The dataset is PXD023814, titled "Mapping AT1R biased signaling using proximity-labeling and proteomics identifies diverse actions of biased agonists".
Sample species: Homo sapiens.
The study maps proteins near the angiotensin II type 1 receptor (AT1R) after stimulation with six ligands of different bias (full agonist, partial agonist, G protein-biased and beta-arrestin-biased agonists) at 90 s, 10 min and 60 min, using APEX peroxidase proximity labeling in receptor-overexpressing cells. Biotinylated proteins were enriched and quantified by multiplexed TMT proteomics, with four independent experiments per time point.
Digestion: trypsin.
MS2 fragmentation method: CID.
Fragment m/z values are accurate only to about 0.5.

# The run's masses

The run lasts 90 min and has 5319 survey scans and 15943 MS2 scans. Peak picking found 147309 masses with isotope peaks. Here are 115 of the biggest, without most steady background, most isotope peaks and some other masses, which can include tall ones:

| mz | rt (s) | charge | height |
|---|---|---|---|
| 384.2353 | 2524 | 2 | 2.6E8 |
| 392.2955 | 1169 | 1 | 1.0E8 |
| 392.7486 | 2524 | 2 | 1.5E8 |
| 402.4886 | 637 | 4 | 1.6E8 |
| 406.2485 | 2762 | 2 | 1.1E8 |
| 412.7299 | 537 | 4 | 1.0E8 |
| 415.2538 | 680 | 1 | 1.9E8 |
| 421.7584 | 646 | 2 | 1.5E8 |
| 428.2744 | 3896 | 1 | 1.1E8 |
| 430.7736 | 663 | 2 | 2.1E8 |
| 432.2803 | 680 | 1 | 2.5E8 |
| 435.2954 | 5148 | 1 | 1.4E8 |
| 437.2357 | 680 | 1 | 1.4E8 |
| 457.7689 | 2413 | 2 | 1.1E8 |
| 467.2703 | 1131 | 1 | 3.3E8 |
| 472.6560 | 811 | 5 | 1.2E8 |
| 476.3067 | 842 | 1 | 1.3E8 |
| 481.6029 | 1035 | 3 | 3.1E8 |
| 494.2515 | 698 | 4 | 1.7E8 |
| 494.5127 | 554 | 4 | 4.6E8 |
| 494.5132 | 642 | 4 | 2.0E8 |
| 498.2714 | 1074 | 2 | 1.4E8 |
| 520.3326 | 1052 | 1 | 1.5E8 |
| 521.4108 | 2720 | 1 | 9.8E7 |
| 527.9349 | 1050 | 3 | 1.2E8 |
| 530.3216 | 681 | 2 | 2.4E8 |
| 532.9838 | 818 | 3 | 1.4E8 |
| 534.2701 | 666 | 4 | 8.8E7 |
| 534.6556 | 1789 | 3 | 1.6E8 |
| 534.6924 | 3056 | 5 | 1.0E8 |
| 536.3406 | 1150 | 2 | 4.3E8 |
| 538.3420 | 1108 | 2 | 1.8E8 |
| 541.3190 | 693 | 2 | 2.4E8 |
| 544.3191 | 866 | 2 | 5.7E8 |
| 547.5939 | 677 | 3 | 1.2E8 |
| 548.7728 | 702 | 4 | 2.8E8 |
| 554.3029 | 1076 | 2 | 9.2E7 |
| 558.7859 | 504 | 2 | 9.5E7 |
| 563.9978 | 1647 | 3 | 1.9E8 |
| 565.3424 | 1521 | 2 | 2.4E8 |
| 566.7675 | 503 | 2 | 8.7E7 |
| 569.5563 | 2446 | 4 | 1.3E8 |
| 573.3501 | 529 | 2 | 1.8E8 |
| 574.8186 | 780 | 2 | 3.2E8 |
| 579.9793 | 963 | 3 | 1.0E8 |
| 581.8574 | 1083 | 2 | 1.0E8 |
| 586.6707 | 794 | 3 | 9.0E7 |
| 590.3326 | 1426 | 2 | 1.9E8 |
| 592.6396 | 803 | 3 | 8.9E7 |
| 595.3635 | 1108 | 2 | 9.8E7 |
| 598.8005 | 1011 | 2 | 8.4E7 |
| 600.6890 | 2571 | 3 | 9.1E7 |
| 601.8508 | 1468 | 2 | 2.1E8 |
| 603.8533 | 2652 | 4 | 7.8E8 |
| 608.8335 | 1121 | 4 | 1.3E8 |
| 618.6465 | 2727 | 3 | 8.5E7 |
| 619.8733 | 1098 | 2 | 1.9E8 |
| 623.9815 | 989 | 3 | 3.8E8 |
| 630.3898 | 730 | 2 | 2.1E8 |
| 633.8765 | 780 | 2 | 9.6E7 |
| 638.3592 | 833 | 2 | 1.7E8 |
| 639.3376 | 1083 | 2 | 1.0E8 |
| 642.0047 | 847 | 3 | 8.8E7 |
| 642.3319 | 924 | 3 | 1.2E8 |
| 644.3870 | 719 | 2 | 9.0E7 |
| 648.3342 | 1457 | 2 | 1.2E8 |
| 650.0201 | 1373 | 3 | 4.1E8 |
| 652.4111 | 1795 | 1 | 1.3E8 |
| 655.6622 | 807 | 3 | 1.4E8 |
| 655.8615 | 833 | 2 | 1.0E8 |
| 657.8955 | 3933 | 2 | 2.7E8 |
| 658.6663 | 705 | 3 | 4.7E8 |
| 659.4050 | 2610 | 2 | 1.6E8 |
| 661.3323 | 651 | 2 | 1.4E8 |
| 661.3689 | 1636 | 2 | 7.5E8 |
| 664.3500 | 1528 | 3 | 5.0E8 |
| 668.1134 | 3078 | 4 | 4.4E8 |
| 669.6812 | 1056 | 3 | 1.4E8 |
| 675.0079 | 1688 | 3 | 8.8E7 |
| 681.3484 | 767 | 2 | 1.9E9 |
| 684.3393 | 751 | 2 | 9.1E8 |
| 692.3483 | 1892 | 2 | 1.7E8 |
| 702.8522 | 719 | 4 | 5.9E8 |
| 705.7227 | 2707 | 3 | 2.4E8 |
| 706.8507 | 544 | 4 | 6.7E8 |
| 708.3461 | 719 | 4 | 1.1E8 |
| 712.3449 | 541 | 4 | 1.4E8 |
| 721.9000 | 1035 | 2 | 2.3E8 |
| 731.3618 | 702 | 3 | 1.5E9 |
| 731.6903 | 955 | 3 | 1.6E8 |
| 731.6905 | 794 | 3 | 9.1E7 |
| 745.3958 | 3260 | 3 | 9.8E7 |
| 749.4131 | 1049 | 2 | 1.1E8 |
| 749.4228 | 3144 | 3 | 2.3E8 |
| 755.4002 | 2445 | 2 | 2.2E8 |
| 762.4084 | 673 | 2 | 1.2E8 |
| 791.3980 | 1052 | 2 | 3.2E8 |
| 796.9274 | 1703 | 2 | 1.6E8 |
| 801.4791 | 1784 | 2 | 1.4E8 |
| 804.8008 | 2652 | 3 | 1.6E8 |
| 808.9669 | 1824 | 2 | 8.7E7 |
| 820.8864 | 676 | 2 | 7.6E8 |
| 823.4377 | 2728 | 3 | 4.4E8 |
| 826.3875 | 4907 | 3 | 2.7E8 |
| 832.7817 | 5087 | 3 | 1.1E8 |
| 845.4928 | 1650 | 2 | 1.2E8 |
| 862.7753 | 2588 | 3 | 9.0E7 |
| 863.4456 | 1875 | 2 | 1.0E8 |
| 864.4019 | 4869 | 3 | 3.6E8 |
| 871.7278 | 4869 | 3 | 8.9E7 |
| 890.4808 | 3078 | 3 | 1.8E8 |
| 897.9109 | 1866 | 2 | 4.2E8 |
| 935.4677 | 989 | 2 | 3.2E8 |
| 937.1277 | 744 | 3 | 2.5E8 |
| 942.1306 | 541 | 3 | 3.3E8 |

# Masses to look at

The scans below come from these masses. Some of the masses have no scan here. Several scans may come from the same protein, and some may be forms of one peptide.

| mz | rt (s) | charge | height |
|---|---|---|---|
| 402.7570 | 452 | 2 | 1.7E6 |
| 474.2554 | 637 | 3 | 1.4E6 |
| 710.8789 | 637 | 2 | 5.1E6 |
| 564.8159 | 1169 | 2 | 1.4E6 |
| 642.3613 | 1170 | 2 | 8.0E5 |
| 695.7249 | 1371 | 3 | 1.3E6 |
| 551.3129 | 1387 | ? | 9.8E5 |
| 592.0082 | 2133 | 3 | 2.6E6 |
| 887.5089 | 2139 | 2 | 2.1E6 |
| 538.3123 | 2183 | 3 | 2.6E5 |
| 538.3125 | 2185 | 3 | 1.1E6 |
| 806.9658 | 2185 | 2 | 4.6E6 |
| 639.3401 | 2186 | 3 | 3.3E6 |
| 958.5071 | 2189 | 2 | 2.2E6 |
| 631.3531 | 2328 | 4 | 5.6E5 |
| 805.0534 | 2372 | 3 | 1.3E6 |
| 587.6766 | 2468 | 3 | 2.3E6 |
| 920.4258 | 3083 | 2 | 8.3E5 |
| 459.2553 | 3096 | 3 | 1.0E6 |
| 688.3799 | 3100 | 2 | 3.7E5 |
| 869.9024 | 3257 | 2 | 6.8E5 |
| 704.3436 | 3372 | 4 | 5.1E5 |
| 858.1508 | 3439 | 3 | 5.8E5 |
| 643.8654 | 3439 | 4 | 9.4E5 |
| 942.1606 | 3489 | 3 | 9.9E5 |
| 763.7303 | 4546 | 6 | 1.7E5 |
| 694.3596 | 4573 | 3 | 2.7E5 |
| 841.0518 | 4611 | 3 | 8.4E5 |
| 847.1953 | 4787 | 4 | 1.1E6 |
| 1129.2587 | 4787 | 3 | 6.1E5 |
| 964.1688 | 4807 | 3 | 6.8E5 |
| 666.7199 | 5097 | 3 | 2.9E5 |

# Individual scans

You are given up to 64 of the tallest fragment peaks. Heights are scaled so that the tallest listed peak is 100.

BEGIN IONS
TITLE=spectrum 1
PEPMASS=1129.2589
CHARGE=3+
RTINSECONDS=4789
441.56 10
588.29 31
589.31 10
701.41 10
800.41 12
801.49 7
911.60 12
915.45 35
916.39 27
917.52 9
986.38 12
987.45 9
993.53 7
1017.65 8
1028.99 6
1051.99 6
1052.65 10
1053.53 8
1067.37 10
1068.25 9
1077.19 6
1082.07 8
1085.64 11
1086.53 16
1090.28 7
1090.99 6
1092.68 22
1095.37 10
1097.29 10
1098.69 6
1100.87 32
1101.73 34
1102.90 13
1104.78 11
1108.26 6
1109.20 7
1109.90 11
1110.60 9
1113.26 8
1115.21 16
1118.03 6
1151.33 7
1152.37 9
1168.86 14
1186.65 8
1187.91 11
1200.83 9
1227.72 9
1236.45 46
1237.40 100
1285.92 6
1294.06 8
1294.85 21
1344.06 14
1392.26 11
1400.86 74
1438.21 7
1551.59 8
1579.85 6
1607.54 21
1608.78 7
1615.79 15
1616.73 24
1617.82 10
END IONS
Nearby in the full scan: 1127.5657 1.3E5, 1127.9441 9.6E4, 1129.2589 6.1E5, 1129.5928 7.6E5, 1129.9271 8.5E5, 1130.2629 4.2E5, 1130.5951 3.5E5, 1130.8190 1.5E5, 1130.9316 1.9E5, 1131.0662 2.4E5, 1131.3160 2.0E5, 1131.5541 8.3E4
Hits:
* [TMT6plex]-GWDLVDAVTPGPQPTLEQLEEGGPRPLER (high)
From: Inverted formin-2 (INF2, Q27J81)
Peak assignments: {"y23(2+)": 1236.45, "b6": 915.45, "y20(2+)": 1100.87, "b3": 588.29, "b19-H2O(2+)": 1115.21, "b7": 986.38, "b5": 800.41, "b8": 1085.64, "b4": 701.41, "b3 iso1": 589.31, "y22(2+)": 1200.83, "b7 iso1": 987.45, "y24(2+)": 1294.06, "b9": 1186.65, "y21(2+)": 1151.33, "b5 iso1": 801.49, "y9-NH3": 993.53, "y19(2+)": 1051.99}

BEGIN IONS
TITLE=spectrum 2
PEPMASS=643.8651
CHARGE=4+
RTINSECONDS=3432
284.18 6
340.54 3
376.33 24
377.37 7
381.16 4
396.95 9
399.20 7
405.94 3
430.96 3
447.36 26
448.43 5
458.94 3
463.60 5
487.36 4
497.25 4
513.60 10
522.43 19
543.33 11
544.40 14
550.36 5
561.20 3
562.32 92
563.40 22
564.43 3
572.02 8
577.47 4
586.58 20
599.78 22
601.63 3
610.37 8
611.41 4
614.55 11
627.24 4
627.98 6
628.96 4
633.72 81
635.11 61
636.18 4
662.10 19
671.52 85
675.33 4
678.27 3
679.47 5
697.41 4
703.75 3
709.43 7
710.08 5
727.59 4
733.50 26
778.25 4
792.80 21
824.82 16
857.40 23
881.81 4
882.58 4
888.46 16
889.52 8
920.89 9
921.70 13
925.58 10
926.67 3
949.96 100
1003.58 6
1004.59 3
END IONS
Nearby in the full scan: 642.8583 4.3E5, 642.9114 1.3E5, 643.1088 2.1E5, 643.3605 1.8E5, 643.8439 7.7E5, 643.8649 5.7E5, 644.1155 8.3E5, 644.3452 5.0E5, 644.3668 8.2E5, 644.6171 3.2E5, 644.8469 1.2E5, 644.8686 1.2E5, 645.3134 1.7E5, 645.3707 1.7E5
Hits:
* [TMT6plex]-APVLSIDPPVHEVEQGIDAK[TMT6plex] (very high)
From: Enhancer of mRNA-decapping protein 3 (EDC3, Q96F86)
Peak assignments: {"b16(2+)": 949.96, "y3": 562.32, "y2": 447.36, "y1": 376.33, "b14(2+)": 857.40, "y3 iso1": 563.40, "b13(2+)": 792.80, "y13(2+)": 824.82, "b7": 925.58, "b15(2+)": 920.89, "b4": 610.37, "y1 iso1": 377.37, "y2 iso1": 448.43, "b5-H2O": 679.47, "y4": 675.33, "y11(2+)": 727.59, "b3": 497.25, "b5": 697.41, "b4 iso1": 611.41, "b7 iso1": 926.67}

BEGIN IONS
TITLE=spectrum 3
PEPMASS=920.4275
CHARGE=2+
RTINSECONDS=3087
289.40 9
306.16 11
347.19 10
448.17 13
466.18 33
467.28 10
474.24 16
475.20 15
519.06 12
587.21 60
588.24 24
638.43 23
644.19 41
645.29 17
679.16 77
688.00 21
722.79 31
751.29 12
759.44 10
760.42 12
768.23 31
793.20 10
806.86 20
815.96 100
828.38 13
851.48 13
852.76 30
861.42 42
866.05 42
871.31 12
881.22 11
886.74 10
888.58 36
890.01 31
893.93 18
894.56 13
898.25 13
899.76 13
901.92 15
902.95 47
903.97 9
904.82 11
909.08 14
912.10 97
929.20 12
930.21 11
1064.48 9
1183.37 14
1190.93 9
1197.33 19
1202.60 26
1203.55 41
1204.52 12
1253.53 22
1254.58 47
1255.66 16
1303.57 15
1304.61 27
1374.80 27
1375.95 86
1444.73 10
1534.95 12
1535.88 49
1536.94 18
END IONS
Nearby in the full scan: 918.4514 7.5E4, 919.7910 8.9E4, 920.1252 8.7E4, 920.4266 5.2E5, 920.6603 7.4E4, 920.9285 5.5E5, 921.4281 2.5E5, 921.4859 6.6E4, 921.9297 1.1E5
Hits:
* [TMT6plex]-DELGPSTC[Carbamidomethyl]LTAC[Carbamidomethyl]WT (very high)
From: Cysteine-rich and transmembrane domain-containing protein 1 (CYSTM1, Q9H1C7)
Peak assignments: {"b3": 587.21, "b4": 644.19, "y3": 466.18, "b11": 1374.80, "b9": 1202.60, "b3 iso1": 588.24, "y5": 638.43, "y11": 1253.53, "b4 iso1": 645.29, "b2": 474.24, "b10": 1303.57, "y3-H2O": 448.17, "b6": 828.38, "y6": 751.29, "y2": 306.16, "y3 iso1": 467.28}

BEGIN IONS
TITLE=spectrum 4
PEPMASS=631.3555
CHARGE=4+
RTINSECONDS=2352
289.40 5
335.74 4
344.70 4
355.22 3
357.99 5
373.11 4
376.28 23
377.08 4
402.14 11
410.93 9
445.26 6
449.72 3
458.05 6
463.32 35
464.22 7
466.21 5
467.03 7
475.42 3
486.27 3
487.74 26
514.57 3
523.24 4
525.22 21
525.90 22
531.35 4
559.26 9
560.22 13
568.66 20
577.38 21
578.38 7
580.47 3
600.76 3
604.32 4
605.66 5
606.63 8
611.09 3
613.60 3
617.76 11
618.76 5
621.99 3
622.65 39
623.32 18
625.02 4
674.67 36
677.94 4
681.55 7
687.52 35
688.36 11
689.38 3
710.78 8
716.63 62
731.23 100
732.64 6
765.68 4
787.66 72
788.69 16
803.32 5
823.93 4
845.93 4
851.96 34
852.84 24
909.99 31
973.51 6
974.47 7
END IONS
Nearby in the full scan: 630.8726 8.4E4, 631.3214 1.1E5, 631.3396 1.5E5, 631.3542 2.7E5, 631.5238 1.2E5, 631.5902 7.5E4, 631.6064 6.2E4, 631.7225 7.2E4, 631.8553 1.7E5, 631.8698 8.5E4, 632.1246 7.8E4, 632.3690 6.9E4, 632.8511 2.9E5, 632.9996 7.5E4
Hits:
* [TMT6plex]-K[TMT6plex]M[Oxidation]EEEILLLEDQNSK[TMT6plex] (very high)
From: Myosin-10 (MYH10, P35580)
Peak assignments: {"b8(2+)": 731.23, "b9(2+)": 787.66, "b7(2+)": 674.67, "y2": 463.32, "b10(2+)": 851.96, "b11(2+)": 909.99, "y1": 376.28, "y3": 577.38, "y3-NH3": 560.22, "b6(2+)": 617.76, "y5(2+)": 410.93, "y3-H2O or a1": 559.26, "y2 iso1": 464.22, "y3 iso1": 578.38, "y2-H2O": 445.26, "b12(2+)": 973.51, "y1 iso1": 377.08}

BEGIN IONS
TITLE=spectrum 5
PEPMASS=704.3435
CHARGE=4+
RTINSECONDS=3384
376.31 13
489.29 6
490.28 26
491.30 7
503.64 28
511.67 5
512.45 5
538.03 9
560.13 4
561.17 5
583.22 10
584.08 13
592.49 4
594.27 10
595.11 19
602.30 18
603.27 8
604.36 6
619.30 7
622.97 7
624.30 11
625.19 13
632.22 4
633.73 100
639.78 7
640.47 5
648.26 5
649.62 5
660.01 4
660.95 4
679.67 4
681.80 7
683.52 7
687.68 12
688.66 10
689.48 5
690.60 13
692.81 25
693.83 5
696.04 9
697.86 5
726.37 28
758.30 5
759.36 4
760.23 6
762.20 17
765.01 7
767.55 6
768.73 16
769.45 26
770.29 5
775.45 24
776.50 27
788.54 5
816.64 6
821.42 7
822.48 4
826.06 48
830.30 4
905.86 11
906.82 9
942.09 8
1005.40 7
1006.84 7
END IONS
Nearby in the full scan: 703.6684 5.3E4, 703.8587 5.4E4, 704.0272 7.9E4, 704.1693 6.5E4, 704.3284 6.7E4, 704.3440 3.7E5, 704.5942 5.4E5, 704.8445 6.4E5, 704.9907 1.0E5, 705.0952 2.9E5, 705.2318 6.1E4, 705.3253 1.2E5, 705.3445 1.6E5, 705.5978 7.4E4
Hits:
* [TMT6plex]-C[Carbamidomethyl]VIC[Carbamidomethyl]NEC[Carbamidomethyl]LDGVPFTVDSENK[TMT6plex] (very high)
From: LIM domain-containing protein 1 (LIMD1, Q9UGP4)
Peak assignments: {"y9(2+)": 633.73, "y2": 490.28, "b11(2+)": 775.45, "b3": 602.30, "b4": 762.20, "y12(2+)": 768.73, "y1": 376.31, "y14(2+)": 905.86, "b3 iso1": 603.27, "y5": 821.42, "y3": 619.30, "b6": 1005.40, "y2 iso1": 491.30, "b2": 489.29, "y5 iso1": 822.48}

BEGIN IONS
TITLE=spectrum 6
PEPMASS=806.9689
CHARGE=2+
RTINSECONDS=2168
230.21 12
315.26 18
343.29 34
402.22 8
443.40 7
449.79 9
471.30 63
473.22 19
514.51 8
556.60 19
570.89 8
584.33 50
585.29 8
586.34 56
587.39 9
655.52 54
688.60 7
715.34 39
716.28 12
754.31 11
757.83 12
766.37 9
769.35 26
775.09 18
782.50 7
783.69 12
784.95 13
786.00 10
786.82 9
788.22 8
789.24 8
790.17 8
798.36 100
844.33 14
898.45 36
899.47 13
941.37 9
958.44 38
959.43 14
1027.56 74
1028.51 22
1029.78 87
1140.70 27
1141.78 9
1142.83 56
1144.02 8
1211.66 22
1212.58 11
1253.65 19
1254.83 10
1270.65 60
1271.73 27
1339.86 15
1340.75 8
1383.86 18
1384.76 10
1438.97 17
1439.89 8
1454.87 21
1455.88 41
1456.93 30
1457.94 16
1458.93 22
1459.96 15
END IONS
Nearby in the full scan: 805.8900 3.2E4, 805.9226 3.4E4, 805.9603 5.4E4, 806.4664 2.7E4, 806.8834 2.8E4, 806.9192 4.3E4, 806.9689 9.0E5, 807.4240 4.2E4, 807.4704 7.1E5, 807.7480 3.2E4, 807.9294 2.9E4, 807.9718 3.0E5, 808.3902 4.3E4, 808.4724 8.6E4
Hits:
* [TMT6plex]-LQLANEEIAQVR (high)
From: Transforming acidic coiled-coil-containing protein 3 (TACC3, Q9Y6A5)
Peak assignments: {"precursor-H2O(2+)": 798.36, "b7": 1027.56, "b2": 471.30, "y11": 1270.65, "y10": 1142.83, "y5": 586.34, "b4": 655.52, "b3": 584.33, "y6": 715.34, "y8": 958.44, "b6": 898.45, "b1": 343.29, "b8": 1140.70, "y11 iso1": 1271.73, "b5": 769.35, "b9": 1211.66, "b7 iso1": 1028.51, "y4": 473.22, "y11-NH3": 1253.65, "a1": 315.26, "b10": 1339.86, "y8 iso1": 959.43, "y7": 844.33, "b6 iso1": 899.47, "y6 iso1": 716.28, "b9 iso1": 1212.58, "y11-NH3 iso1": 1254.83, "b8 iso1": 1141.78, "y5 iso1": 587.39, "y8-NH3": 941.37, "b3 iso1": 585.29, "y10 iso1": 1144.02, "y3": 402.22, "b10 iso1": 1340.75, "a2": 443.40}

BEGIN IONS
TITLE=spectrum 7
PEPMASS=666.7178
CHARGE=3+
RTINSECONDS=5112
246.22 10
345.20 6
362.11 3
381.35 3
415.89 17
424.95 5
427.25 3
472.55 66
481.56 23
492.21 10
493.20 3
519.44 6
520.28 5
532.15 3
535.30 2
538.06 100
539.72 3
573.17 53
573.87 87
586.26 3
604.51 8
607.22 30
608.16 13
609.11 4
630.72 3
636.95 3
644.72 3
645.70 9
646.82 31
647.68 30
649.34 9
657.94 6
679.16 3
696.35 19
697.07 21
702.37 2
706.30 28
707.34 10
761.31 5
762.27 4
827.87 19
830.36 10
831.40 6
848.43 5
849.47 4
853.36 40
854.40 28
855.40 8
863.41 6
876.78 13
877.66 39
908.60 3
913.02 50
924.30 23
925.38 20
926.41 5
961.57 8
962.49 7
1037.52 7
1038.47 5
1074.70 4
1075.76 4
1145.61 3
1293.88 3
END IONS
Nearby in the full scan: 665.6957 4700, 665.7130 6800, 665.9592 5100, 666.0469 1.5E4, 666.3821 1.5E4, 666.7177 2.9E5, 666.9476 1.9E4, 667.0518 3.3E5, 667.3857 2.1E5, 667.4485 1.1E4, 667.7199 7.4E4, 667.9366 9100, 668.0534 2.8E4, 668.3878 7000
Hits:
* [TMT6plex]-SAFLLSILAFVDM[Oxidation]VAR (very high)
From: Monocarboxylate transporter 1 (SLC16A1, P53985)
Peak assignments: {"b8(2+)": 538.06, "b9(2+)": 573.17, "y7": 853.36, "b10(2+)": 646.82, "y5": 607.22, "y6": 706.30, "y7 iso1": 854.40, "y8": 924.30, "b13(2+)": 827.87, "b11(2+)": 696.35, "y5 iso1": 608.16, "b14(2+)": 876.78, "b6-H2O": 830.36, "y6 iso1": 707.34, "y2": 246.22, "y4": 492.21, "b7": 961.57, "y9": 1037.52, "b6-H2O iso1": 831.40, "y3": 345.20, "y9(2+)": 519.44, "b6": 848.43, "b5": 761.31, "y9 iso1": 1038.47, "b8": 1074.70, "b6 iso1": 849.47, "b9": 1145.61, "y4 iso1": 493.20, "y7(2+)": 427.25, "b3": 535.30}

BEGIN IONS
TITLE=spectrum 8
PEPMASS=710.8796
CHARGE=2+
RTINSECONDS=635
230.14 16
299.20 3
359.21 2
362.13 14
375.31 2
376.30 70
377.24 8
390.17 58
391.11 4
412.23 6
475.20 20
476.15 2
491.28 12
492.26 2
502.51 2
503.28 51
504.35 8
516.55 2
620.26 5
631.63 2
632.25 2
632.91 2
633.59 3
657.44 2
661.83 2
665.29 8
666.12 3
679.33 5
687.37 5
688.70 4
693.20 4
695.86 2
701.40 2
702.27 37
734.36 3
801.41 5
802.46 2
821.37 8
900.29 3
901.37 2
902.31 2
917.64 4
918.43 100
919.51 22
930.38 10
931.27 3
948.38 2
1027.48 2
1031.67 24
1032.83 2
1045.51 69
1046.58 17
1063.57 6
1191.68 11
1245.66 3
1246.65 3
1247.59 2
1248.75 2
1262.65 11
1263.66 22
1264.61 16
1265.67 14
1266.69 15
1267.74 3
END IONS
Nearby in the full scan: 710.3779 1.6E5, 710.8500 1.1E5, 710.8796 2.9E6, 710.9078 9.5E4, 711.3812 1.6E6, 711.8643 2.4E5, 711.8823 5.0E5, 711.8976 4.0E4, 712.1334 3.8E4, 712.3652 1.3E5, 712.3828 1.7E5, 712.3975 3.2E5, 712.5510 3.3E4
Hits:
* [TMT6plex]-C[Carbamidomethyl]LPSNEDK[TMT6plex] (very high)
From: F-box only protein 17 (FBXO17, Q96EF6)
Peak assignments: {"y6": 918.43, "y1": 376.30, "b7": 1045.51, "b1": 390.17, "b2": 503.28, "precursor-H2O(2+)": 702.27, "y7": 1031.67, "y6 iso1": 919.51, "a2": 475.20, "b7 iso1": 1046.58, "a1": 362.13, "y2": 491.28, "b6": 930.38, "y1 iso1": 377.24, "b2 iso1": 504.35, "y5": 821.37, "b5": 801.41, "b4": 687.37, "y3": 620.26, "b1 iso1": 391.11, "y4": 734.36, "b6 iso1": 931.27, "y7 iso1": 1032.83, "y2 iso1": 492.26, "y1-NH3": 359.21, "b5 iso1": 802.46, "b7-H2O": 1027.48}

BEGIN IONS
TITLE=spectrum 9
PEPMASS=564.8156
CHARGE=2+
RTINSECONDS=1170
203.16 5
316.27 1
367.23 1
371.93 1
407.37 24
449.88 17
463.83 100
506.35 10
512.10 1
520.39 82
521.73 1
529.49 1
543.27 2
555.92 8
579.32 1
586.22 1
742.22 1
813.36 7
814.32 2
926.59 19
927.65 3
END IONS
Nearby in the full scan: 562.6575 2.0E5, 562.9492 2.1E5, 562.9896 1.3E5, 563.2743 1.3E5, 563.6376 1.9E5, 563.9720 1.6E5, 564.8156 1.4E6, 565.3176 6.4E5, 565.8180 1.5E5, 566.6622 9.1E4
Hits:
* [TMT6plex]-HPDYAILA (very high)
From: Ribonucleoside-diphosphate reductase large subunit (RRM1, P23921)
Peak assignments: {"b6(2+)": 463.83, "b7(2+)": 520.39, "b5(2+)": 407.37, "b6": 926.59, "precursor-H2O(2+)": 555.92, "b5": 813.36, "y2": 203.16, "b6 iso1": 927.65, "b5 iso1": 814.32, "b1": 367.23, "b3": 579.32, "y3": 316.27}

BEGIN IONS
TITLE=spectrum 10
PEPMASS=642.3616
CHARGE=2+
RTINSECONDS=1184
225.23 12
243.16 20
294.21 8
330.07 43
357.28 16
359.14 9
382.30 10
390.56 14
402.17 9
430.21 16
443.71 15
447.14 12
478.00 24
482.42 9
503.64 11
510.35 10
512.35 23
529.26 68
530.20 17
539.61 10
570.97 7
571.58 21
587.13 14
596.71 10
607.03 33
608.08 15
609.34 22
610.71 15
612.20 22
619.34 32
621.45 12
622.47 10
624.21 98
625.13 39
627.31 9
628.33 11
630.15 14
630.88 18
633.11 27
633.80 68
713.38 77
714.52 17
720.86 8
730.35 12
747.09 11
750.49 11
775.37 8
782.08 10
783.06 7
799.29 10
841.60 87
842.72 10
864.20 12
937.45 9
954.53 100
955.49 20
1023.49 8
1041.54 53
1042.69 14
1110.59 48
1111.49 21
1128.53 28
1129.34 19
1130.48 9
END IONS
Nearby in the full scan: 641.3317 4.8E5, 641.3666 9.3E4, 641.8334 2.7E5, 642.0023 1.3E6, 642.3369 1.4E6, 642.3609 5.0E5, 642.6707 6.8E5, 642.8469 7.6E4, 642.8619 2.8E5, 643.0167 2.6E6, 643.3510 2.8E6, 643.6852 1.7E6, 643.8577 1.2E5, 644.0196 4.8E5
Hits:
* [TMT6plex]-EAVIAQISSH (very high)
From: Disintegrin and metalloproteinase domain-containing protein 10 (ADAM10, O14672)
Peak assignments: {"b7": 954.53, "b5": 713.38, "b3": 529.26, "b8": 1041.54, "b9-H2O": 1110.59, "y3": 330.07, "b9": 1128.53, "b9-H2O iso1": 1111.49, "y2": 243.16, "b7 iso1": 955.49, "b9 iso1": 1129.34, "b3 iso1": 530.20, "b5 iso1": 714.52, "b2": 430.21, "b8 iso1": 1042.69, "b7-NH3": 937.45, "b1": 359.14, "a2": 402.17, "b8-H2O": 1023.49}

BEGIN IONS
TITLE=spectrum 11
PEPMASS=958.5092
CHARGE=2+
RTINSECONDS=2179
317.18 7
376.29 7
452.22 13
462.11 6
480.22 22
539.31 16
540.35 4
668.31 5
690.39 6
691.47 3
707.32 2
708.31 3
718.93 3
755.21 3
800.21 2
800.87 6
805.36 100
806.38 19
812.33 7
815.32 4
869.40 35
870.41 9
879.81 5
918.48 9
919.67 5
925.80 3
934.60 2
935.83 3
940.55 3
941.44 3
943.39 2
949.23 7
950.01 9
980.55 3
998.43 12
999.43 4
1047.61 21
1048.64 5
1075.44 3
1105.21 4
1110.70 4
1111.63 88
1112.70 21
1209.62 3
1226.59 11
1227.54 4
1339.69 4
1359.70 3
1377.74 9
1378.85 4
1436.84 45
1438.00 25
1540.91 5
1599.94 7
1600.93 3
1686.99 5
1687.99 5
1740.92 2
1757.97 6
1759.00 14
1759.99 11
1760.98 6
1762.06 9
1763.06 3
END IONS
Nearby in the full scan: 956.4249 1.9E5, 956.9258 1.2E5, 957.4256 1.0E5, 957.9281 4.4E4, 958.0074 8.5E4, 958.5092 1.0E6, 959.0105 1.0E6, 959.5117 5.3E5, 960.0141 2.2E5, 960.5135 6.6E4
Hits:
* [TMT6plex]-SYPLDLEGGSEYK[TMT6plex] (very high)
From: tRNA (cytidine(32)/guanosine(34)-2'-O)-methyltransferase (FTSJ1, Q9UET6)
Peak assignments: {"b5": 805.36, "y8": 1111.63, "y11": 1436.84, "y6": 869.40, "y11 iso1": 1438.00, "b2": 480.22, "y8 iso1": 1112.70, "b7": 1047.61, "b5 iso1": 806.38, "y2": 539.31, "a2": 452.22, "y7": 998.43, "y9": 1226.59, "b11": 1377.74, "y6 iso1": 870.41, "b6": 918.48, "b1": 317.18, "y1": 376.29, "y5": 812.33, "b4": 690.39, "b2-H2O": 462.11, "b7 iso1": 1048.64, "b6 iso1": 919.67, "y3": 668.31, "y7 iso1": 999.43, "y10": 1339.69, "y9 iso1": 1227.54, "b11 iso1": 1378.85, "y2 iso1": 540.35, "y7-H2O": 980.55, "y11(2+)": 718.93, "b4 iso1": 691.47, "y9-NH3": 1209.62, "b11-H2O": 1359.70}

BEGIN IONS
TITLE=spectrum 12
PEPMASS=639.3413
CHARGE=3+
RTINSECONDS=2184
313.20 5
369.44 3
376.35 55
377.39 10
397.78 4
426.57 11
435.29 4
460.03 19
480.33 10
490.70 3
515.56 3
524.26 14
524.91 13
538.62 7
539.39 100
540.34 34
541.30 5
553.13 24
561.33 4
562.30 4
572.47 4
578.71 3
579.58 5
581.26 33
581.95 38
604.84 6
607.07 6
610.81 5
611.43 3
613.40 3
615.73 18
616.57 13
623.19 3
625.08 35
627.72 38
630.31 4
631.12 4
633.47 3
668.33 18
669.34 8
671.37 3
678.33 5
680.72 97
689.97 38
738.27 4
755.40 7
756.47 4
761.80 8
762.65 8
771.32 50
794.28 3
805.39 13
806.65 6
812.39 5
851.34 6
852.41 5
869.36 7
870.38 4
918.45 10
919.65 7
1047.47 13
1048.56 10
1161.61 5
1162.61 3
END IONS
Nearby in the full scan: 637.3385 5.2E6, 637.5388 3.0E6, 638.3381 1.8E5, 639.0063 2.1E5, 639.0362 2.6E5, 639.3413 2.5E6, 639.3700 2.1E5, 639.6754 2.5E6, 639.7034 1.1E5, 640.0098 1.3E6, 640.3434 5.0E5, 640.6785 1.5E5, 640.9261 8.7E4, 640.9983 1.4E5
Same neutral mass as scan 11, in a different charge state and at about the same time. Shared peaks include scan 11's b5, b6, b7, y1, y2, y3, y5 and y6.
Hits:
* [TMT6plex]-SYPLDLEGGSEYK[TMT6plex] (very high)
From: tRNA (cytidine(32)/guanosine(34)-2'-O)-methyltransferase (FTSJ1, Q9UET6)
Peak assignments: {"y2": 539.39, "y1": 376.35, "b12(2+)": 771.32, "b10(2+)": 625.08, "y2 iso1": 540.34, "b9(2+)": 581.26, "b8(2+)": 553.13, "b6(2+)": 460.03, "b10-H2O(2+)": 615.73, "y3": 668.33, "b7(2+)": 524.26, "b5": 805.39, "b7": 1047.47, "y6-H2O(2+) or y6-NH3(2+)": 426.57, "b7 iso1": 1048.56, "b2": 480.33, "y1 iso1": 377.39, "b6": 918.45, "y3 iso1": 669.34, "y4": 755.40, "b6 iso1": 919.65, "y6": 869.36, "y5": 812.39, "b9": 1161.61, "y6 iso1": 870.38, "y6(2+)": 435.29, "y4 iso1": 756.47, "b9 iso1": 1162.61}

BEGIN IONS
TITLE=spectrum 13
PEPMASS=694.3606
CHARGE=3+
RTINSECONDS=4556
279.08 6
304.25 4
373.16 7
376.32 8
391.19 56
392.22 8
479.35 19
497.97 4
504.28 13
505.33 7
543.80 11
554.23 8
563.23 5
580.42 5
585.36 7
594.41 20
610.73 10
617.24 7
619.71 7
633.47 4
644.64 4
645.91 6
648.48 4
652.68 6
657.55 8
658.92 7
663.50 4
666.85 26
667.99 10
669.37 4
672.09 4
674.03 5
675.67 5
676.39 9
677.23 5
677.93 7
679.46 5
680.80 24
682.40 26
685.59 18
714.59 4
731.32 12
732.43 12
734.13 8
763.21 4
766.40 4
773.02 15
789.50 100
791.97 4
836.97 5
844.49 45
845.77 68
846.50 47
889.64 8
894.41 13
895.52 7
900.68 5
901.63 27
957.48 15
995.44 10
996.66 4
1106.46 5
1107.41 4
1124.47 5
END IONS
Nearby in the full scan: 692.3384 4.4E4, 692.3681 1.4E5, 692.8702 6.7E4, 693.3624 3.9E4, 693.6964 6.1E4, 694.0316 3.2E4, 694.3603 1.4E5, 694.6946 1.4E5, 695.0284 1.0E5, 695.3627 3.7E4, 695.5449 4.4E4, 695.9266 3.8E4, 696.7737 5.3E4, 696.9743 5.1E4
Hits:
* [TMT6plex]-EDIDAAIETYNLLSER (very high)
From: Ribonucleoside-diphosphate reductase large subunit (RRM1, P23921)
Peak assignments: {"b12(2+)": 789.50, "b13(2+)": 845.77, "y3": 391.19, "b6": 844.49, "b10-H2O(2+)": 666.85, "b9(2+)": 594.41, "b7(2+)": 479.35, "b7": 957.48, "y4": 504.28, "y7": 894.41, "y6": 731.32, "b8(2+)": 543.80, "y8": 995.44, "y10-NH3(2+) or y10-H2O(2+)": 610.73, "y3 iso1": 392.22, "b14(2+)": 889.64, "y7 iso1": 895.52, "y5": 617.24, "y3-H2O": 373.16, "y9-H2O": 1106.46, "y9": 1124.47, "y2": 304.25, "y9-H2O iso1": 1107.41}

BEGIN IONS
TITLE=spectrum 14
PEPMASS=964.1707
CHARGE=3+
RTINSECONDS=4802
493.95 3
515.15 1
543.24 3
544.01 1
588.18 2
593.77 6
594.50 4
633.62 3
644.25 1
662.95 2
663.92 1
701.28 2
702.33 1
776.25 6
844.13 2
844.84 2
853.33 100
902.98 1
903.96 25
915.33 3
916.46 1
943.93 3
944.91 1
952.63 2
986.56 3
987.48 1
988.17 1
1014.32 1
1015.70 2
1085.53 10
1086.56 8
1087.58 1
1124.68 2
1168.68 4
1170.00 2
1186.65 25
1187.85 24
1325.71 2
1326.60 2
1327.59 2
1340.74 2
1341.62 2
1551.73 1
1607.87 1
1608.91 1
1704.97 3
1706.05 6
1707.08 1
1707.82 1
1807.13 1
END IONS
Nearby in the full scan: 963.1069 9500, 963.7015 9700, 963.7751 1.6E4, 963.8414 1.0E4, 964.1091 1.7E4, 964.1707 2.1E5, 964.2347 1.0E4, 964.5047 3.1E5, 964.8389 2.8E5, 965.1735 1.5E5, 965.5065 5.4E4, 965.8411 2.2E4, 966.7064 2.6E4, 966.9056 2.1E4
Relative to scan 1, the neutral mass is about 495.26 Da lighter. Shared peaks include scan 1's b6, b7, b8 and b9. Shifted by that mass, divided by the ion's charge: scan 1's y20(2+) to 853.33 (y16(2+) here).
Hits:
* [TMT6plex]-GWDLVDAVTPGPQPTLEQLEEGGPR (high)
From: Inverted formin-2 (INF2, Q27J81)
Peak assignments: {"y16(2+)": 853.33, "b9": 1186.65, "b8": 1085.53, "b8 iso1": 1086.56, "b9(2+)": 593.77, "y14(2+)": 776.25, "b9-H2O": 1168.68, "y18-H2O(2+)": 943.93, "b7": 986.56, "y16": 1704.97, "b6": 915.33, "b8(2+)": 543.24, "b7(2+)": 493.95, "y12": 1325.71, "y12 iso1": 1326.60, "b6 iso1": 916.46, "b7 iso1": 987.48}

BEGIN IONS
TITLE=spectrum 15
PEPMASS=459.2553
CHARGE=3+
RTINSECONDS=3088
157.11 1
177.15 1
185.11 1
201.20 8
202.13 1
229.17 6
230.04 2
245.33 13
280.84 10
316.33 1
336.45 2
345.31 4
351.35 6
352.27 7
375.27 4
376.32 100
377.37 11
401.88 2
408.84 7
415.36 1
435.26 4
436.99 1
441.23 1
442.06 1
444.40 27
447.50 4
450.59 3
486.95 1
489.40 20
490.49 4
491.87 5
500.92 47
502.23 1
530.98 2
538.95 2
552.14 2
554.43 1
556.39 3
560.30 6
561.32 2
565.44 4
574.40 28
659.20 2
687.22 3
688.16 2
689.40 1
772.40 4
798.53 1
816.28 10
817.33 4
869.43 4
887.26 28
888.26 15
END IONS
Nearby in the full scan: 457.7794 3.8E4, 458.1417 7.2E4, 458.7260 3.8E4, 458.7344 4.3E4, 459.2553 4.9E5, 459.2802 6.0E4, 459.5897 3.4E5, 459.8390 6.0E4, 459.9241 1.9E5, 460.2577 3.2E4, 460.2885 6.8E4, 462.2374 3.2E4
Hits:
* DLSEELEALK[TMT6plex] (very high)
From: Myosin-10 (MYH10, P35580)
Peak assignments: {"y1": 376.32, "b9(2+)": 500.92, "b8": 887.26, "y8(2+) or b5": 574.40, "b8(2+)": 444.40, "y2": 489.40, "b8 iso1": 888.26, "y2(2+)": 245.33, "y1 iso1": 377.37, "y3(2+)": 280.84, "b7": 816.28, "a2": 201.20, "b7(2+)": 408.84, "b2": 229.17, "y3": 560.30, "b9-H2O(2+)": 491.87, "b8-H2O": 869.43, "b8-H2O(2+)": 435.26, "y8-H2O(2+)": 565.44, "y2 iso1": 490.49, "b7 iso1": 817.33, "y4(2+)": 345.31, "b6": 687.22, "y3 iso1": 561.32, "y7(2+)": 530.98, "y5(2+)": 401.88}

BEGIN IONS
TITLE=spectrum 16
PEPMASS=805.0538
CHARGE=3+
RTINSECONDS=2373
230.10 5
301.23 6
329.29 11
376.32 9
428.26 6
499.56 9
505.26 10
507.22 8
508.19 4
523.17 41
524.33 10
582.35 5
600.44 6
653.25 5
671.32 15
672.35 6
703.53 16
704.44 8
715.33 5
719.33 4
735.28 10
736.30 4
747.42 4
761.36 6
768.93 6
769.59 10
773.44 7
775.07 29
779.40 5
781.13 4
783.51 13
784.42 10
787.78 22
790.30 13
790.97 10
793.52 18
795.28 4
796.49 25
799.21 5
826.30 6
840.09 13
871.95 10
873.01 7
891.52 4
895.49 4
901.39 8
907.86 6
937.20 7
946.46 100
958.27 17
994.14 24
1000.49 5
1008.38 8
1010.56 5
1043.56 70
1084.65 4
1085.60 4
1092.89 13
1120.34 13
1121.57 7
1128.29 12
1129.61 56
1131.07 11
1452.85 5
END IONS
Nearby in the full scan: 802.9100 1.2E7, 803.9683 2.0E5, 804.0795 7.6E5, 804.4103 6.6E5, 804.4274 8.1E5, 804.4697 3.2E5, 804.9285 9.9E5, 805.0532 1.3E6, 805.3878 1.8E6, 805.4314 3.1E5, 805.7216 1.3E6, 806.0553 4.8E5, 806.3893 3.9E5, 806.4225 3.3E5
Hits:
* [TMT6plex]-VVATAPGC[Carbamidomethyl]GVIEC[Carbamidomethyl]IPDC[Carbamidomethyl]TSR, carrying a sodium ion in place of a proton (+21.982 Da) at an undetermined site (high)
From: Phosphatidylinositol 4-kinase alpha (PI4KA, P42356) (or a close relative)
Peak assignments: {"b16(2+)": 946.46, "y4": 523.17, "y17(2+)": 958.27, "b12(2+)": 703.53, "b5": 671.32, "b19(2+)": 1120.34, "b13(2+)": 783.51, "b14(2+)": 840.09, "b1": 329.29, "y15(2+)": 871.95, "y4 iso1": 524.33, "y6": 735.28, "y8": 1008.38, "b5 iso1": 672.35, "b4": 600.44, "b2": 428.26, "a1": 301.23, "b4-H2O": 582.35, "precursor-H2O(3+)": 799.21, "y6 iso1": 736.30}

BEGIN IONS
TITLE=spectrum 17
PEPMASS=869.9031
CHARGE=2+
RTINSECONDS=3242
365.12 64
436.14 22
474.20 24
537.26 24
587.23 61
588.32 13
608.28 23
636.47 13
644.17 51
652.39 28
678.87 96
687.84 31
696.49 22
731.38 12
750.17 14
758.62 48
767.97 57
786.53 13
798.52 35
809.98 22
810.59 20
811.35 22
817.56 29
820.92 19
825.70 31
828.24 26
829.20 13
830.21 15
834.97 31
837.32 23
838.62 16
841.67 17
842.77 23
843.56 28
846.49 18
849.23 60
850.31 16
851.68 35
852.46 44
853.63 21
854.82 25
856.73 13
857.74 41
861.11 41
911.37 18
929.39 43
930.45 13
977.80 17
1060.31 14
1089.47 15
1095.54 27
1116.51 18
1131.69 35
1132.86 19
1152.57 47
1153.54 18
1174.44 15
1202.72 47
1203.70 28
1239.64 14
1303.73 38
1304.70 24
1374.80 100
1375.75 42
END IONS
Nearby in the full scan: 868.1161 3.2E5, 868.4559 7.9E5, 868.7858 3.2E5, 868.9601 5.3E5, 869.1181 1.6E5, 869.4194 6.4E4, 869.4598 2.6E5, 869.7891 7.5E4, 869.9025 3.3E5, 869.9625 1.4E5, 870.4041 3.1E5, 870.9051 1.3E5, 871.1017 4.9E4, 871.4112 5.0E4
Against scan 3, this peptide measures about 101.05 Da lighter. Shared peaks include scan 3's b2, b3, b4, b9, b10 and b11. Shifted by that mass: that scan's y3 to 365.12 (y2 here), y5 to 537.26 (y4 here), y11 to 1152.57 (y10 here).
Hits:
* [TMT6plex]-DELGPSTC[Carbamidomethyl]LTAC[Carbamidomethyl]W (very high)
From: Cysteine-rich and transmembrane domain-containing protein 1 (CYSTM1, Q9H1C7)
Peak assignments: {"b11": 1374.80, "y2": 365.12, "b3": 587.23, "b4": 644.17, "y10": 1152.57, "b9": 1202.72, "b7": 929.39, "b11 iso1": 1375.75, "precursor-H2O(2+)": 861.11, "b10": 1303.73, "b9 iso1": 1203.70, "y9": 1095.54, "b10 iso1": 1304.70, "b2": 474.20, "y4": 537.26, "y3": 436.14, "b6-H2O or y6": 810.59, "y10 iso1": 1153.54, "y7": 911.37, "b8": 1089.47, "b3 iso1": 588.32, "b7 iso1": 930.45}

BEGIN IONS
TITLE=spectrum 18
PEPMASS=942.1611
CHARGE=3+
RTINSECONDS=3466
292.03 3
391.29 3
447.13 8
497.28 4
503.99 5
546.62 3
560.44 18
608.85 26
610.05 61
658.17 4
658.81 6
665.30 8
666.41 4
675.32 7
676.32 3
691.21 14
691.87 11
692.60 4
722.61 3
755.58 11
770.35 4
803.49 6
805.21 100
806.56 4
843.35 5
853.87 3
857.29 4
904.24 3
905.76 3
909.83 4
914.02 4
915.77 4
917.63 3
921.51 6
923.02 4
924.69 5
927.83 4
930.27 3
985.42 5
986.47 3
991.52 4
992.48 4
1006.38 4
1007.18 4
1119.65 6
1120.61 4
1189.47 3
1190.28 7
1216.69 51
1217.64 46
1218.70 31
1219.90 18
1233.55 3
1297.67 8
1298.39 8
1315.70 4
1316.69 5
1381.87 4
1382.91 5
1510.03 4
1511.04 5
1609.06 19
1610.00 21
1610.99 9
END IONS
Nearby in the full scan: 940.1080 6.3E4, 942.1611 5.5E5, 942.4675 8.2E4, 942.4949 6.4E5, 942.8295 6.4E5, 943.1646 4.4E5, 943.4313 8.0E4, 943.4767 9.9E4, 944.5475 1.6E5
Hits:
* [TMT6plex]-PGLPAPDELVYQVPQSTQEVSGAGR (very high)
From: Discoidin, CUB and LCCL domain-containing protein 2 (DCBLD2, Q96PD2)
Peak assignments: {"b13(2+)": 805.21, "b10(2+)": 610.05, "y12": 1216.69, "y12 iso1": 1217.64, "y12(2+)": 608.85, "b13 iso1": 1610.00, "b13": 1609.06, "y11(2+) or b9(2+)": 560.44, "b11(2+)": 691.87, "b12(2+)": 755.58, "y5": 447.13, "b5": 665.30, "y7": 675.32, "y8": 803.49, "b8": 1006.38, "b3": 497.28, "b5 iso1": 666.41, "b11": 1381.87, "b12": 1510.03, "y10": 991.52, "y13": 1315.70, "b15(2+)": 917.63, "y14(2+)": 722.61, "y7 iso1": 676.32}

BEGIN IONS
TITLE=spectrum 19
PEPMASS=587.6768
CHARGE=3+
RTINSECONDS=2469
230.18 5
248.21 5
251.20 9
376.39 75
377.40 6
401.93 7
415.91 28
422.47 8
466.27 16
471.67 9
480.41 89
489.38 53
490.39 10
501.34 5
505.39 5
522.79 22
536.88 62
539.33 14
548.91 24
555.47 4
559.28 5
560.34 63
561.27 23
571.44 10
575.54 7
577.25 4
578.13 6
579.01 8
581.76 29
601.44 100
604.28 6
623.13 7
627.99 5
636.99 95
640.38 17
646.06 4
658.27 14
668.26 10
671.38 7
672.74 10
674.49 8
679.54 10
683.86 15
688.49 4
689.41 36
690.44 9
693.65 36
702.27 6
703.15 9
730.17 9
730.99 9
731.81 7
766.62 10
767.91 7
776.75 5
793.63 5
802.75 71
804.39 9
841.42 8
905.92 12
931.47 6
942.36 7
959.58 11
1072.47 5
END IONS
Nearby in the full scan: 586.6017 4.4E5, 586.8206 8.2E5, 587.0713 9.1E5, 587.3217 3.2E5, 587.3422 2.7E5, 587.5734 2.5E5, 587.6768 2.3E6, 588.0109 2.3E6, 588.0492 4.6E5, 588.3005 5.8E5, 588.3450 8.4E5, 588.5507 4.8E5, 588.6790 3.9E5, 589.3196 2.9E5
Relative to scan 15, this peptide measures about 385.26 Da heavier. Recurring here: scan 15's y1, y2, y3 and y5(2+). Moved by the same mass, divided by the ion's charge: that scan's b6 to 1072.47 (b7 here), b7(2+) to 601.44 (b8(2+) here), b8(2+) to 636.99 (b9(2+) here), b9(2+) to 693.65 (b10(2+) here).
Hits:
* [TMT6plex]-RDLSEELEALK[TMT6plex] (very high)
From: Myosin-10 (MYH10, P35580)
Peak assignments: {"b8(2+)": 601.44, "b9(2+)": 636.99, "b6(2+)": 480.41, "y1": 376.39, "y5": 802.75, "y3": 560.34, "b7(2+)": 536.88, "y2": 489.38, "y4": 689.41, "b10(2+)": 693.65, "precursor-H2O(3+)": 581.76, "b5(2+)": 415.91, "y3 iso1": 561.27, "y6(2+)": 466.27, "b6": 959.58, "y10-H2O(2+)": 679.54, "y2 iso1": 490.39, "y4 iso1": 690.44, "b2(2+)": 251.20, "y5(2+)": 401.93, "y4-H2O": 671.38, "y6": 931.47, "y1 iso1": 377.40, "b7": 1072.47, "b2": 501.34, "b9-H2O(2+)": 627.99, "y10(2+)": 688.49}

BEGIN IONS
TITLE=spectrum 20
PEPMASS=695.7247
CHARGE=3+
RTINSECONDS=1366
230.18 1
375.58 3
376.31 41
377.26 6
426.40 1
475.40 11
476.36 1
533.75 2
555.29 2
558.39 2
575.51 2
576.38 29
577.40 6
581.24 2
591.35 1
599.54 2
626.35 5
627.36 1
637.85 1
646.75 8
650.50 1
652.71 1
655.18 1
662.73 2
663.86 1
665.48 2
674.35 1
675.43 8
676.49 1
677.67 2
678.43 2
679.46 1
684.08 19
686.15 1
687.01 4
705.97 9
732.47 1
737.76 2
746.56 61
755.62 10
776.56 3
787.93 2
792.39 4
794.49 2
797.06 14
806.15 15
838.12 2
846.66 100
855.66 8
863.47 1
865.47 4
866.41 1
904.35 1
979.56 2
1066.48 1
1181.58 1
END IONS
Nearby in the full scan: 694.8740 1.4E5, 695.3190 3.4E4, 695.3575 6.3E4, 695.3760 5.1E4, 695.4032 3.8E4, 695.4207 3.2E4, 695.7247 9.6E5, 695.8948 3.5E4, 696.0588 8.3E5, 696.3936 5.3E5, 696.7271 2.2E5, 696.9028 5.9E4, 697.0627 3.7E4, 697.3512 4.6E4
Hits:
* [TMT6plex]-PVEAPAANSDQTVTVK[TMT6plex] (very high)
From: Brain acid soluble protein 1 (BASP1, P80723)
Peak assignments: {"b15-H2O(2+)": 846.66, "b13-H2O(2+)": 746.56, "y1": 376.31, "y3": 576.38, "b14(2+)": 806.15, "b14-H2O(2+)": 797.06, "y2": 475.40, "b13(2+)": 755.62, "b12(2+)": 705.97, "y10(2+) or b11-H2O(2+)": 646.75, "y4": 675.43, "b15(2+)": 855.66, "y1 iso1": 377.26, "y3 iso1": 577.40, "b4": 626.35, "b7": 865.47, "y5": 776.56, "b6": 794.49, "b8": 979.56, "y2 iso1": 476.36, "y4 iso1": 676.49, "b7 iso1": 866.41, "b4 iso1": 627.36, "b10": 1181.58}

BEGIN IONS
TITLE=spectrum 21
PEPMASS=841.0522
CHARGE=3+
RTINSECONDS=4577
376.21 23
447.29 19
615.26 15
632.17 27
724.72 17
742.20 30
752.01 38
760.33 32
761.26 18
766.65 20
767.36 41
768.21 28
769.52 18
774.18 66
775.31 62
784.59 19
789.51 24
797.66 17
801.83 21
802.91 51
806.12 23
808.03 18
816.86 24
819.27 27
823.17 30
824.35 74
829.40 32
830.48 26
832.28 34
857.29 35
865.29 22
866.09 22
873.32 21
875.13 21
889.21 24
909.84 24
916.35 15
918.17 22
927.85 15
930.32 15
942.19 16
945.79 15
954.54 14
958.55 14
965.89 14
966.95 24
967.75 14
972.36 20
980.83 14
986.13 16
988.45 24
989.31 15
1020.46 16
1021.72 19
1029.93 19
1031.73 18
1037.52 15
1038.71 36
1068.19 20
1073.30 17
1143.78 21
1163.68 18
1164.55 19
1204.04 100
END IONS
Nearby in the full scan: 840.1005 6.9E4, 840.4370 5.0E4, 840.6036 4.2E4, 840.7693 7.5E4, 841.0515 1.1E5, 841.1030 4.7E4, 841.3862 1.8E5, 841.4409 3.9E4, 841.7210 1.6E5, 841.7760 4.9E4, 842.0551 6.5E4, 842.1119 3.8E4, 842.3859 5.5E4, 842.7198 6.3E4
Hits: no confident match

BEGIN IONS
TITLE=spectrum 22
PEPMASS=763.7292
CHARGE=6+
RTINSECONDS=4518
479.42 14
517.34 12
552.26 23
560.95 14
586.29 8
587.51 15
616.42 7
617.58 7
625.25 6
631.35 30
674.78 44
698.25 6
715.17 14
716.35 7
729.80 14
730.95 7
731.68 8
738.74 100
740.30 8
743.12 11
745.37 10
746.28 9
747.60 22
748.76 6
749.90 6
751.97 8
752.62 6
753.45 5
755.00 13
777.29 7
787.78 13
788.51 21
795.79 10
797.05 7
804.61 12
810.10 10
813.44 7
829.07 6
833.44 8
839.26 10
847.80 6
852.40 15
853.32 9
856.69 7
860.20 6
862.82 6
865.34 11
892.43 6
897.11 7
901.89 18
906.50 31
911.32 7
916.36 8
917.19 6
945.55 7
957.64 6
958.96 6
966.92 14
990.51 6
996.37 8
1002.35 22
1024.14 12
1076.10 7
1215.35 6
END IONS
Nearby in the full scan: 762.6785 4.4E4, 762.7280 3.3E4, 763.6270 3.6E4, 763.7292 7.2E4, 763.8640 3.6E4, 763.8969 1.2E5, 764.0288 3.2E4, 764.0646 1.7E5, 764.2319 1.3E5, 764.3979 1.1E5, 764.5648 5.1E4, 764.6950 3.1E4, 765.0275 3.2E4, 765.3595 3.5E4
Hits:
* K[TMT6plex]DIENQYETQITQIEHEVSSSGQEVQSSAK[TMT6plex]EVTQLR (low)
* [TMT6plex]-KDIENQYETQITQIEHEVSSSGQEVQSSAK[TMT6plex]EVTQLR (low)
From: Keratin, type I cytoskeletal 9 (KRT9, P35527) (or a close relative), a common contaminant
Peak assignments, assuming the first: {"y11(2+)": 738.74, "y10(2+)": 674.78, "y9(2+)": 631.35, "y13(2+)": 852.40, "y8(2+)": 587.51, "b6(2+)": 479.42, "b7(2+)": 560.95, "y4": 517.34, "y6": 745.37, "y21(3+) or b19(3+)": 839.26, "b22(3+) or y14(2+)": 916.36, "b3": 586.29, "y5": 616.42, "b6": 957.64}

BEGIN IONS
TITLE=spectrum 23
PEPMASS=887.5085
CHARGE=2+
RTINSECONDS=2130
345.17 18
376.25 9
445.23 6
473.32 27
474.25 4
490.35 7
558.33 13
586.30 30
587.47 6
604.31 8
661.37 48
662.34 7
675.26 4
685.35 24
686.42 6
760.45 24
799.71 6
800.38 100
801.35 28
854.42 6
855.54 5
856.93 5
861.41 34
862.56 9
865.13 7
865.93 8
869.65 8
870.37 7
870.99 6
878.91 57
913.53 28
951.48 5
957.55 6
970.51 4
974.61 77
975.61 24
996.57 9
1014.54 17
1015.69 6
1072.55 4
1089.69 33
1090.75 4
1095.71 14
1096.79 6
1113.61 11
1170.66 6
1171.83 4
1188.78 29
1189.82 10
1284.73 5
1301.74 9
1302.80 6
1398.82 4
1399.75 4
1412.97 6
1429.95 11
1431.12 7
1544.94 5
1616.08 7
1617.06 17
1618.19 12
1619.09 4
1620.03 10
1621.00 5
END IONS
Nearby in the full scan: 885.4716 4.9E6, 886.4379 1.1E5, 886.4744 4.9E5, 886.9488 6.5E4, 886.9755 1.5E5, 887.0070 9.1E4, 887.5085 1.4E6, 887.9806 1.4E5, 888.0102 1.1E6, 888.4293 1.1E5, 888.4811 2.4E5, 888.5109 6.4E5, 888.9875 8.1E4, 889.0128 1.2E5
Hits:
* [TMT6plex]-DQIVDLTVGNNK[TMT6plex] (very high)
From: Keratin, type I cytoskeletal 9 (KRT9, P35527) (or a close relative), a common contaminant
Peak assignments: {"b5": 800.38, "y7": 974.61, "precursor-H2O(2+)": 878.91, "y4": 661.37, "y6": 861.41, "y8": 1089.69, "b3": 586.30, "y9": 1188.78, "b6": 913.53, "b5 iso1": 801.35, "b2 or y2-NH3": 473.32, "y5": 760.45, "b4": 685.35, "y7 iso1": 975.61, "b1": 345.17, "b7": 1014.54, "b8-H2O": 1095.71, "a3": 558.33, "y11": 1429.95, "b8": 1113.61, "y9 iso1": 1189.82, "b7-H2O": 996.57, "y10": 1301.74, "y6 iso1": 862.56, "y1": 376.25, "y3": 604.31, "y2": 490.35, "y11 iso1": 1431.12, "y4 iso1": 662.34, "b4 iso1": 686.42, "b7 iso1": 1015.69, "y7-NH3": 957.55, "a2": 445.23, "b3 iso1": 587.47, "b8-H2O iso1": 1096.79, "y10 iso1": 1302.80, "y8-NH3": 1072.55, "y8 iso1": 1090.75, "b11": 1398.82}

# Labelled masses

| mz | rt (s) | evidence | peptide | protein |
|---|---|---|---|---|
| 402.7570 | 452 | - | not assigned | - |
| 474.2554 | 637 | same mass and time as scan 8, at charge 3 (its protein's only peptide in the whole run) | [TMT6plex]-C[Carbamidomethyl]LPSNEDK[TMT6plex] | FBXO17 (rests on one peptide) |
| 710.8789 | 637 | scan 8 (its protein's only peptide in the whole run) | [TMT6plex]-C[Carbamidomethyl]LPSNEDK[TMT6plex] | FBXO17 (rests on one peptide) |
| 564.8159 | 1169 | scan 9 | [TMT6plex]-HPDYAILA | RRM1 |
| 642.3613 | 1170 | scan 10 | [TMT6plex]-EAVIAQISSH | ADAM10 |
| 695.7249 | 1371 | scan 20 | [TMT6plex]-PVEAPAANSDQTVTVK[TMT6plex] | BASP1 |
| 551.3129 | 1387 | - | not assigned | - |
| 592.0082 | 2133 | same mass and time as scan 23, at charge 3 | [TMT6plex]-DQIVDLTVGNNK[TMT6plex] | KRT9 (or a close relative), a contaminant |
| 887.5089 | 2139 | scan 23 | [TMT6plex]-DQIVDLTVGNNK[TMT6plex] | KRT9 (or a close relative), a contaminant |
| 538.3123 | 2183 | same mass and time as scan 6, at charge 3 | [TMT6plex]-LQLANEEIAQVR | TACC3 |
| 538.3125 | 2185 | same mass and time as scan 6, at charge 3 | [TMT6plex]-LQLANEEIAQVR | TACC3 |
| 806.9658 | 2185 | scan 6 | [TMT6plex]-LQLANEEIAQVR | TACC3 |
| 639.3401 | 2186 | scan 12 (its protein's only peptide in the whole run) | [TMT6plex]-SYPLDLEGGSEYK[TMT6plex] | FTSJ1 (rests on one peptide) |
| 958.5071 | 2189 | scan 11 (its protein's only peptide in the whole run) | [TMT6plex]-SYPLDLEGGSEYK[TMT6plex] | FTSJ1 (rests on one peptide) |
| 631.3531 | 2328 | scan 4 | [TMT6plex]-K[TMT6plex]M[Oxidation]EEEILLLEDQNSK[TMT6plex] | MYH10 |
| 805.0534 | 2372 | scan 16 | [TMT6plex]-VVATAPGC[Carbamidomethyl]GVIEC[Carbamidomethyl]IPDC[Carbamidomethyl]TSR with a sodium ion in place of a proton (+21.982 Da); the site is not settled | PI4KA (or a close relative) |
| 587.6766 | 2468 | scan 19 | [TMT6plex]-RDLSEELEALK[TMT6plex] | MYH10 |
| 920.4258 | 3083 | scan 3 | [TMT6plex]-DELGPSTC[Carbamidomethyl]LTAC[Carbamidomethyl]WT | CYSTM1 |
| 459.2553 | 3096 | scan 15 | DLSEELEALK[TMT6plex] | MYH10 |
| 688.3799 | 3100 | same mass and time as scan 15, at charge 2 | DLSEELEALK[TMT6plex] | MYH10 |
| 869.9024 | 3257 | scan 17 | [TMT6plex]-DELGPSTC[Carbamidomethyl]LTAC[Carbamidomethyl]W | CYSTM1 |
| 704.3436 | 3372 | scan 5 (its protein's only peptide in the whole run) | [TMT6plex]-C[Carbamidomethyl]VIC[Carbamidomethyl]NEC[Carbamidomethyl]LDGVPFTVDSENK[TMT6plex] | LIMD1 (rests on one peptide) |
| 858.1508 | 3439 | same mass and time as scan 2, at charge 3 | [TMT6plex]-APVLSIDPPVHEVEQGIDAK[TMT6plex] | EDC3 |
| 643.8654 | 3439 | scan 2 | [TMT6plex]-APVLSIDPPVHEVEQGIDAK[TMT6plex] | EDC3 |
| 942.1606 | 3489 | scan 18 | [TMT6plex]-PGLPAPDELVYQVPQSTQEVSGAGR | DCBLD2 |
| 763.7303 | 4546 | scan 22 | K[TMT6plex]DIENQYETQITQIEHEVSSSGQEVQSSAK[TMT6plex]EVTQLR (site uncertain) | KRT9 (or a close relative), a contaminant |
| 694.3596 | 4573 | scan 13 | [TMT6plex]-EDIDAAIETYNLLSER | RRM1 |
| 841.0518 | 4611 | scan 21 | not assigned | - |
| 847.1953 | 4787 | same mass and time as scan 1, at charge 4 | [TMT6plex]-GWDLVDAVTPGPQPTLEQLEEGGPRPLER | INF2 |
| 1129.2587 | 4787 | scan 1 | [TMT6plex]-GWDLVDAVTPGPQPTLEQLEEGGPRPLER | INF2 |
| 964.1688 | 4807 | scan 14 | [TMT6plex]-GWDLVDAVTPGPQPTLEQLEEGGPR | INF2 |
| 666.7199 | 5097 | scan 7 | [TMT6plex]-SAFLLSILAFVDM[Oxidation]VAR | SLC16A1 |

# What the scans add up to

- Scans 1 and 14: 2 peptides of Inverted formin-2 (INF2, Q27J81). These scans cover residues 1046-1074 of its 1249 residues.
- Scans 3 and 17: 2 peptides of Cysteine-rich and transmembrane domain-containing protein 1 (CYSTM1, Q9H1C7). These scans cover residues 72-85 of its 97 residues.
- Scans 4, 15 and 19: 3 peptides of Myosin-10 (MYH10, P35580). These scans cover residues 982-996 and 1142-1152 of its 1976 residues.
- Scans 9 and 13: 2 peptides of Ribonucleoside-diphosphate reductase large subunit (RRM1, P23921). These scans cover residues 71-78 and 181-196 of its 792 residues.
- Scans 22 and 23: 2 peptides of Keratin, type I cytoskeletal 9 (KRT9, P35527), a common contaminant. These scans cover residues 213-224 and 339-374 of its 623 residues.